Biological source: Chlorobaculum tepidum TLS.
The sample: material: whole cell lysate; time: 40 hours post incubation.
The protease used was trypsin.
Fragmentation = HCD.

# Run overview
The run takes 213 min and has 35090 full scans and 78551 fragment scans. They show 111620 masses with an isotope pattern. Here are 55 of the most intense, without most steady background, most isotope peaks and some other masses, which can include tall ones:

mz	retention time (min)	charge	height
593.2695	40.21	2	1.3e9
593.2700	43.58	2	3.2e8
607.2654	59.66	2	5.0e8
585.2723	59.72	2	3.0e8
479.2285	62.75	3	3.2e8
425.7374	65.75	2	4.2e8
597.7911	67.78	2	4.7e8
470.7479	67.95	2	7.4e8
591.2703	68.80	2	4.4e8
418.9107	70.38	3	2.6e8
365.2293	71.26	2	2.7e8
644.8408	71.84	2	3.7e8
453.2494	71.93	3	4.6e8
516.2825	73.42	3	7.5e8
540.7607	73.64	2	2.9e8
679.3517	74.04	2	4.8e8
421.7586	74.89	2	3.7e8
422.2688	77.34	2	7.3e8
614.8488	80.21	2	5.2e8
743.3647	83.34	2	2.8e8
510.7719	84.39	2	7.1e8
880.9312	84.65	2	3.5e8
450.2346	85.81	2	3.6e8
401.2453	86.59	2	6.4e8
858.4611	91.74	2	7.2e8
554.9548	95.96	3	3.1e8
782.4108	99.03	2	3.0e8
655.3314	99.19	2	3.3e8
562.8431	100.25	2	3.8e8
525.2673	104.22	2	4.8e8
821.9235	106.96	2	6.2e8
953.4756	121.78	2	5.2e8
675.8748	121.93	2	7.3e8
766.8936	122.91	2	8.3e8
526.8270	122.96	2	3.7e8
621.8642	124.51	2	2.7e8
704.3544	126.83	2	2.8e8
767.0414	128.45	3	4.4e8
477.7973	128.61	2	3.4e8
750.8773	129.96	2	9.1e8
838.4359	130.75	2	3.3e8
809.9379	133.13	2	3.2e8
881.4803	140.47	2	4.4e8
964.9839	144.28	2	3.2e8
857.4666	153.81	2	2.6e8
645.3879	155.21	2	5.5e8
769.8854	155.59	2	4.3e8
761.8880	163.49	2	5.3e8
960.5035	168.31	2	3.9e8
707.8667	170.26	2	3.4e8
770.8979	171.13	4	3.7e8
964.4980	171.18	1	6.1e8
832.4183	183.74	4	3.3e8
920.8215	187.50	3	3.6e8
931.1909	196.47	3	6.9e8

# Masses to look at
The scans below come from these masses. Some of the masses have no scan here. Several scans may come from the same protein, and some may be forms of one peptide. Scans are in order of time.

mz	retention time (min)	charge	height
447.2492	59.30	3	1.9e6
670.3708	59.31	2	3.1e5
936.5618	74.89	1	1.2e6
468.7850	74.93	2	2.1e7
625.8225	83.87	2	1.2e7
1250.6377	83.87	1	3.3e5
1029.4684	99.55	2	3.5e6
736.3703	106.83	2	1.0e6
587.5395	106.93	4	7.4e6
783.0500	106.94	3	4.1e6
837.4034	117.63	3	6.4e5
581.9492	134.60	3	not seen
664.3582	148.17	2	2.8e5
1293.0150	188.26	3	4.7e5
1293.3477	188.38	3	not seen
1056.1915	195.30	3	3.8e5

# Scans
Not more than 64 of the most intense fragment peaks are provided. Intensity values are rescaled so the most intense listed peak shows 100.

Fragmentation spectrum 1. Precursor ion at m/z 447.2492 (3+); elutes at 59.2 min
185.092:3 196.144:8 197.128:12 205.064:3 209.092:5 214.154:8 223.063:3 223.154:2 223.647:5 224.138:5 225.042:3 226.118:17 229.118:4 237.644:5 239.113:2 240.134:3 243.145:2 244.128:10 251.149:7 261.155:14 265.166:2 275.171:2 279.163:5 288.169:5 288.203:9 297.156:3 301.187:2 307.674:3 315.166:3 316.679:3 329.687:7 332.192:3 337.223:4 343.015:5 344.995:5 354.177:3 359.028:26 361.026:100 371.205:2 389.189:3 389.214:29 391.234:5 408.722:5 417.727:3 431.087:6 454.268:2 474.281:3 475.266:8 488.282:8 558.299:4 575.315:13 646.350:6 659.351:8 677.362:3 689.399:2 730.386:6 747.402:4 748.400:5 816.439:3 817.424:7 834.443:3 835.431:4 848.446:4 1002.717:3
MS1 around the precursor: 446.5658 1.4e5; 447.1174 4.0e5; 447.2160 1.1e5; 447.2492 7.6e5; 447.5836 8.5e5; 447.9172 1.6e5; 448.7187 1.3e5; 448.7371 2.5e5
Identified fragments:
214.154 a2
224.138 b2-H2O
237.644 b4-H2O²⁺
243.145 y2-H2O
244.128 y2-NH3
261.155 y2
288.169 b5-H2O²⁺
315.166 y3-NH3
332.192 y3
337.223 b3-H2O
371.205 y4-H2O
389.214 y4
417.727 b8-H2O²⁺
474.281 b4-H2O
475.266 b4-NH3
488.282 y5
575.315 y6
646.350 y7
677.362 b6-NH3
747.402 y8
748.400 b7-NH3
834.443 b8-H2O
835.431 b8-NH3
848.446 y9
Sequences that fit: {"QILHTTASVGANK": "99%"}

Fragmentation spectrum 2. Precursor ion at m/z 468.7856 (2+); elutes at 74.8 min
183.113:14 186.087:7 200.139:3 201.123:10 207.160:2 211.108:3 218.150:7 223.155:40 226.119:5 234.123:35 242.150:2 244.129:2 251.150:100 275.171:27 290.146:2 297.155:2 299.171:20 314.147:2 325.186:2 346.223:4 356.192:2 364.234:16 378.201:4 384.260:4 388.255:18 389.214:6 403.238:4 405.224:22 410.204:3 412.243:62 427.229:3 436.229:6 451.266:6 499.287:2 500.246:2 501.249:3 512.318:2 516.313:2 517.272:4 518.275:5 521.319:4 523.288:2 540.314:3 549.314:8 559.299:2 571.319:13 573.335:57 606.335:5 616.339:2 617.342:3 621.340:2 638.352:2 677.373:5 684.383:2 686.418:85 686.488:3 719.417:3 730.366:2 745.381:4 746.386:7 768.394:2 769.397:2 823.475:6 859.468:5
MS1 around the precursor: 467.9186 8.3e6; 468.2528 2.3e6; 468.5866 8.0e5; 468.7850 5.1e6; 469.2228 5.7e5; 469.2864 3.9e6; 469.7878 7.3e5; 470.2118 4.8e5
Identified fragments:
186.087 int GQ
200.139 y2-H2O
201.123 y2-NH3
218.150 y2
223.155 a2
242.150 int QI
251.150 b2
275.171 y3
299.171 int LGQ
346.223 b3-H2O
356.192 int GQIG
364.234 b3
388.255 y4
412.243 y8²⁺
436.229 int HLGQ
499.287 y5-NH3
516.313 y5
521.319 a5
549.314 b5
573.335 y6
686.418 y7
719.417 b7
823.475 y8
Sequences that fit: {"LHLGQIGAK": "99%"}
Looks chimeric with: EVADKIEVQVDR (3+, m/z 467.58): y2 290.146, y3 389.214, y4 517.272, y5 616.339, y6 745.381

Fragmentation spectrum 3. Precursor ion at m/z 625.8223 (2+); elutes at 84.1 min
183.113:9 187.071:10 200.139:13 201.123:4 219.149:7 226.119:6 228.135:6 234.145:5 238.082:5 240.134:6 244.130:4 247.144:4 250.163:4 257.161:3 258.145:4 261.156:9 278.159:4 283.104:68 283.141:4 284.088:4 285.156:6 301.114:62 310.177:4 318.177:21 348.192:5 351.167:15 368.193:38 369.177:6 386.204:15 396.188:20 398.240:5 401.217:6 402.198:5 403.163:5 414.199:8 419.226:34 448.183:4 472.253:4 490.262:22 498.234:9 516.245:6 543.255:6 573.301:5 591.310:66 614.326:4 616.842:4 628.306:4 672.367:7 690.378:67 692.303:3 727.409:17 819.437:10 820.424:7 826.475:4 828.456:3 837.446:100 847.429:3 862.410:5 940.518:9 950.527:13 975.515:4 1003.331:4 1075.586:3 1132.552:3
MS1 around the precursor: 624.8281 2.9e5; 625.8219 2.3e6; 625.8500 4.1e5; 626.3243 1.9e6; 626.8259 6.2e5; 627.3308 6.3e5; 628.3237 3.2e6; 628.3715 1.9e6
Identified fragments:
183.113 int VT-H2O
187.071 b2
200.139 int NI-CO
201.123 int VT
219.149 int FV-CO
228.135 int NI
244.130 y2-NH3
247.144 int FV
261.156 y2
283.104 b3-H2O
284.088 b3-NH3
285.156 int GNI
301.114 b3
318.177 y3
348.192 int FVT
386.204 a4
396.188 b4-H2O
401.217 y4-H2O
402.198 y4-NH3
414.199 b4
419.226 y4
472.253 y5-H2O
490.262 y5
543.255 b5-H2O
573.301 y6-H2O
591.310 y6
672.367 y7-H2O
690.378 y7
819.437 y8-H2O
820.424 y8-NH3
837.446 y8
950.527 y9
Sequences that fit: {"EGNIFVTATGNK": "99%"}

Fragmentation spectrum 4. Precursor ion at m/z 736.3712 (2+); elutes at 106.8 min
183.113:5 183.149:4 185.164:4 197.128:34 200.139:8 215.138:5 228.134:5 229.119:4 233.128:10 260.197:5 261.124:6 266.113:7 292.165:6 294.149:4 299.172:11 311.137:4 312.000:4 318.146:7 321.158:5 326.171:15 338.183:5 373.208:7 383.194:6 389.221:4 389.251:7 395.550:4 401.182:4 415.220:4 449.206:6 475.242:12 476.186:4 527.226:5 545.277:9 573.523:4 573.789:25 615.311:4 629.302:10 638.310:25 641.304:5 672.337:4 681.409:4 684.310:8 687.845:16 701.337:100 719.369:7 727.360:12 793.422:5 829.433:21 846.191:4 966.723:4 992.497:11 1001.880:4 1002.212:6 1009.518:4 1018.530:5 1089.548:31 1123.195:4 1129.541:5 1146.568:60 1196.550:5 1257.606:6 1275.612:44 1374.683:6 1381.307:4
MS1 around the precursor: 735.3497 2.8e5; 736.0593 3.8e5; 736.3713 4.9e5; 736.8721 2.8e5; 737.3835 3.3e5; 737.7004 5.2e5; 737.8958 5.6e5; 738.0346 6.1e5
Identified fragments:
197.128 b2
229.119 int VE
233.128 int PY-CO
261.124 int PY
292.165 int YK
318.146 int GPY
321.158 y2-NH3
326.171 b3
338.183 y2
383.194 b4
389.221 int PYK
415.220 y6²⁺
475.242 y3
527.226 int PEHY
545.277 y8²⁺
573.789 y9²⁺
615.311 int PYKPE
629.302 y10-H2O²⁺
638.310 y10²⁺
684.310 y5-NH3
687.845 y11²⁺
701.337 y5
727.360 parent-H2O²⁺
829.433 y6
992.497 y7
1089.548 y8
1129.541 y9-NH3
1146.568 y9
1257.606 y10-H2O
1275.612 y10
1374.683 y11
Sequences that fit: {"PVEGPYKPEHYR": "99%"}

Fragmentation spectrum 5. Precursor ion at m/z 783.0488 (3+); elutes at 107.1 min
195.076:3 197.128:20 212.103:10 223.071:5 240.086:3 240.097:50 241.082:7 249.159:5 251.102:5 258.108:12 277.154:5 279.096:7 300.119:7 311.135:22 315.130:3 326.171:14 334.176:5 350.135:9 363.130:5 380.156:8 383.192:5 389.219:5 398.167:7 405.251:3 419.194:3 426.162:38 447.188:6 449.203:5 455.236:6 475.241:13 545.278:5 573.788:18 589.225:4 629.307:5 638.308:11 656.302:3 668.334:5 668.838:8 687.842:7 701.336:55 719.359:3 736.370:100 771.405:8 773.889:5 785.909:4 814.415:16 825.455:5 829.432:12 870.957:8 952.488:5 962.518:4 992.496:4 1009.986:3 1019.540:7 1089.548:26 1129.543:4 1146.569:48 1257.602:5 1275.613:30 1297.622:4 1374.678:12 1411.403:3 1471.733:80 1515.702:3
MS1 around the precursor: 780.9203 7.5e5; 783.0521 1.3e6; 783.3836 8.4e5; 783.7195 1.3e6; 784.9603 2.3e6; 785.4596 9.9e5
Compared with scan 4, the neutral mass is about 875.40 Da heavier. The peaks in common include that scan's y8, y8²⁺, y9, y9²⁺, y10, y10²⁺, y11 and y11²⁺.
Identified fragments:
197.128 int VP
240.097 b2-H2O
241.082 b2-NH3
249.159 int YI-CO
251.102 int DY-CO
258.108 b2
277.154 int YI
279.096 int DY
311.135 b3-H2O
315.130 int QAD
326.171 int PVE
334.176 int YIG
350.135 int ADY
383.192 int PVEG
389.219 int PYK
426.162 b4-H2O
447.188 int EGPY
449.203 int DYIG
475.241 y3
545.278 y8²⁺
573.788 y9²⁺
589.225 b5-H2O
629.307 y10-H2O²⁺
638.308 y10²⁺
687.842 y11²⁺
701.336 y5
736.370 y12²⁺
785.909 y13²⁺
814.415 y14²⁺
829.432 y6
870.957 y15²⁺
952.488 y16²⁺
992.496 y7
1089.548 y8
1129.543 y9-NH3
1146.569 y9
1257.602 y10-H2O
1275.613 y10
1374.678 y11
1471.733 y12
Sequences that fit: {"EQADYIGVPVEGPYKPEHYR": "99%"}

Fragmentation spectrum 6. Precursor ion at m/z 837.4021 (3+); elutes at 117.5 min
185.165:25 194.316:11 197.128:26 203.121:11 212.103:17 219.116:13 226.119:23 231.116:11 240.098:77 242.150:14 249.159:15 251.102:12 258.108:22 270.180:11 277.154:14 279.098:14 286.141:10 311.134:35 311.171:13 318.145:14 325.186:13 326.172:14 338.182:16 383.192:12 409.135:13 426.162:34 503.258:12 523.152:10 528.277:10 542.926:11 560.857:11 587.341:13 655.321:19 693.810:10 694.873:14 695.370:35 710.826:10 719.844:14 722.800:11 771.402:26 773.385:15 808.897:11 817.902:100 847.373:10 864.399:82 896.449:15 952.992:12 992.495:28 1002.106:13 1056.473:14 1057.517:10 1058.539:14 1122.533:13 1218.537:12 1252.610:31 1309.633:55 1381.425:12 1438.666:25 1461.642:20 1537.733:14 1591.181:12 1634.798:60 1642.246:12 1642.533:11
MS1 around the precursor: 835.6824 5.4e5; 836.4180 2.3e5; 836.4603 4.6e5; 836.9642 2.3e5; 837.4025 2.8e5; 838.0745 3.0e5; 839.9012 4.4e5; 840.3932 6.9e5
Against scan 5, this peptide measures about 163.06 Da heavier. Recurring here: scan 5's b2. Moved by the same mass, divided by the ion's charge: that scan's y5 to 864.399 (y6 here), y6 to 992.495 (y7 here), y8 to 1252.610 (y9 here), y9 to 1309.633 (y10 here), y9²⁺ to 655.321 (y10²⁺ here).
Identified fragments:
197.128 int VP
240.098 b2-H2O
249.159 int YI-CO
251.102 int DY-CO
258.108 b2
270.180 int IGV
277.154 int YI
279.098 int DY
286.141 int VEG
311.134 b3-H2O
318.145 int GPY
326.172 int PVE
338.182 y2
383.192 int PVEG
426.162 b4-H2O
655.321 y10²⁺
719.844 y11²⁺
808.897 y13-H2O²⁺
817.902 y13²⁺
847.373 y6-NH3
864.399 y6
992.495 y7
1252.610 y9
1309.633 y10
1438.666 y11
1537.733 y12
1634.798 y13
Sequences that fit: {"EQADYIGVPVEGPYKPEHYRY": "90%"}

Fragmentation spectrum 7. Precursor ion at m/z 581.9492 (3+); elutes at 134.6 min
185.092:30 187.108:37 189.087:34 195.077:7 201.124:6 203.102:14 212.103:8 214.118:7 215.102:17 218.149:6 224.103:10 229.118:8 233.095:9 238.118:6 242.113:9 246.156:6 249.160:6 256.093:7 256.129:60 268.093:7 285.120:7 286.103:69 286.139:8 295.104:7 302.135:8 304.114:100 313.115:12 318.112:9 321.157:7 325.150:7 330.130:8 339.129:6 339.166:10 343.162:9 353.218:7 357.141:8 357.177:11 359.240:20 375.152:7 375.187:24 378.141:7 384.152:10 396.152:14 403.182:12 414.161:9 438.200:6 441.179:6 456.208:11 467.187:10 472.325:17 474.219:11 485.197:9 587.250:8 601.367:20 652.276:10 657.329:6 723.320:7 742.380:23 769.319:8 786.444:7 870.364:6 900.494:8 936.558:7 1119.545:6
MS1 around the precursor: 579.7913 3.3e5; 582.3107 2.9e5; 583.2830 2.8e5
Identified fragments:
201.124 y2-NH3
218.149 y2
233.095 a2
318.112 b3
657.329 y12²⁺
742.380 y14²⁺
Sequences that fit: {"MEGLGSDDRFASIFAK": "90%"}

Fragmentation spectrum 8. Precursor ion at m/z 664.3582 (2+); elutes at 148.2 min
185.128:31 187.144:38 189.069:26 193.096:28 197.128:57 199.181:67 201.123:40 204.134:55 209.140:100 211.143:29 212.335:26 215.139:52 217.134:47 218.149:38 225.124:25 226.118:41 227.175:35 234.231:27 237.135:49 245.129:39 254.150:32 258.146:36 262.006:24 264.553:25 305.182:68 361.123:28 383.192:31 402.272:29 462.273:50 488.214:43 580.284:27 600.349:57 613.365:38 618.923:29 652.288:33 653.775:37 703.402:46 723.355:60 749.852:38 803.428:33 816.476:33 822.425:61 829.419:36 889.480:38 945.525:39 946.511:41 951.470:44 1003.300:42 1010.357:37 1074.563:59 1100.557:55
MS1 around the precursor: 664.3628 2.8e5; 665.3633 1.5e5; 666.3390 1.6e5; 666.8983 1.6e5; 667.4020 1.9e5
Identified fragments:
204.134 y2
254.150 b3
305.182 y3
383.192 b4
703.402 y7
816.476 y8
945.525 y9
1074.563 y10
Sequences that fit: {"PGVEEIVAEVTGK": "99%"}

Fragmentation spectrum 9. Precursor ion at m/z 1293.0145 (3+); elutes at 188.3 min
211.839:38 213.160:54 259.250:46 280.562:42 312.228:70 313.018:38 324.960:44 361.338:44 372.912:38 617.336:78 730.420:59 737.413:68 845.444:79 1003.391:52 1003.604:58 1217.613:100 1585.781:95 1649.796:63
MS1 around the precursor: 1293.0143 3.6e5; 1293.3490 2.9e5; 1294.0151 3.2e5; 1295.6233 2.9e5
Identified fragments:
213.160 b2
312.228 b3
617.336 y5
730.420 y6
845.444 y7
1217.613 y11
1585.781 y15-CH4SO
Sequences that fit: {"VLVIGAGGLGSPAAFYLAAAGVGTIGLM[Oxidation]DGDTVDLSNLQR isolated at M+1": "60%"}

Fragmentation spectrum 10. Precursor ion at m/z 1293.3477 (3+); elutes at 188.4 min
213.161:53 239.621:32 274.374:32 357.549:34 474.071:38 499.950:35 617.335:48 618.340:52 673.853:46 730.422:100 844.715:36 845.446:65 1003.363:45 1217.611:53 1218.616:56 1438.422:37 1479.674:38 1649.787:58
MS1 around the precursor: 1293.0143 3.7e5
Identified fragments:
213.161 b2
617.335 y5
618.340 y5 13C
730.422 y6
845.446 y7
1217.611 y11
1218.616 y11 13C
1479.674 y13
1649.787 y15
Sequences that fit: {"VLVIGAGGLGSPAAFYLAAAGVGTIGLM[Oxidation]DGDTVDLSNLQR isolated at M+2": "60%"}

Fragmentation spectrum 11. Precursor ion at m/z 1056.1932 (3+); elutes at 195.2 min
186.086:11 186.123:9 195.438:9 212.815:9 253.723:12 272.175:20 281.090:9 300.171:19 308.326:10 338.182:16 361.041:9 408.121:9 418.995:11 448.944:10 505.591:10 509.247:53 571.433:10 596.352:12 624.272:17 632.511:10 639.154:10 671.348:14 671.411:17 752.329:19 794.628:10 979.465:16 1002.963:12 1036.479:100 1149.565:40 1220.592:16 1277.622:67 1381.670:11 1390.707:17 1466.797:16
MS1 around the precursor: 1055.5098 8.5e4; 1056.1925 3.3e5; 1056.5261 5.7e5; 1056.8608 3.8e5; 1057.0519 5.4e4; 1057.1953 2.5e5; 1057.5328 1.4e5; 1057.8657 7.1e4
Identified fragments:
186.086 int QG
272.175 a2
300.171 b2
338.182 y2
509.247 y4
624.272 y5
752.329 y6
979.465 y8
1036.479 y9
1149.565 y10
1220.592 y11
1277.622 y12
1390.707 y13
Sequences that fit: {"WLAEGVADEFLNVQGFLGAIGNLQDGNYR": "90%"}

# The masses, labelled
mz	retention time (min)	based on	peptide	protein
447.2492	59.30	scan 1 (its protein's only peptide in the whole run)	QILHTTASVGANK	thiF (rests on one peptide)
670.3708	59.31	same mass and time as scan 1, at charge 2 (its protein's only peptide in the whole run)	QILHTTASVGANK	thiF (rests on one peptide)
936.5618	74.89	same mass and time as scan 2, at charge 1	LHLGQIGAK	ahcY
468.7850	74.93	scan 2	LHLGQIGAK	ahcY
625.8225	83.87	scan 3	EGNIFVTATGNK	ahcY
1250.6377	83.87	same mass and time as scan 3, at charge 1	EGNIFVTATGNK	ahcY
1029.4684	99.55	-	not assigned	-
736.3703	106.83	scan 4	PVEGPYKPEHYR	ahcY
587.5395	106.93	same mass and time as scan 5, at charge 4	EQADYIGVPVEGPYKPEHYR	ahcY
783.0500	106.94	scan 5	EQADYIGVPVEGPYKPEHYR	ahcY
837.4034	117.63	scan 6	EQADYIGVPVEGPYKPEHYRY	ahcY
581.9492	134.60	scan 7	MEGLGSDDRFASIFAK	Cobalt chelatase CbiK, putative (Q8KFD8)
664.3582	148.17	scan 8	PGVEEIVAEVTGK	Cobalt chelatase CbiK, putative (Q8KFD8)
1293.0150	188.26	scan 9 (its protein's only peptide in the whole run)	VLVIGAGGLGSPAAFYLAAAGVGTIGLM[Oxidation]DGDTVDLSNLQR isolated at M+1 (uncertain)	thiF, if the peptide is right (rests on one peptide)
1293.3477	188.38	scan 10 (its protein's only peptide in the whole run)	VLVIGAGGLGSPAAFYLAAAGVGTIGLM[Oxidation]DGDTVDLSNLQR isolated at M+2 (uncertain)	thiF, if the peptide is right (rests on one peptide)
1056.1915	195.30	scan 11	WLAEGVADEFLNVQGFLGAIGNLQDGNYR	Cobalt chelatase CbiK, putative (Q8KFD8)

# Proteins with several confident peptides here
- Scans 2, 3, 4, 5 and 6: 5 peptides of Adenosylhomocysteinase (ahcY, Q8KEG8). These scans cover residues 308-319, 436-444 and 451-471 of its 471 residues.
- Scans 7, 8 and 11: 3 peptides of Cobalt chelatase CbiK, putative (CT0389, Q8KFD8). These scans cover residues 70-98, 220-232 and 277-292 of its 313 residues.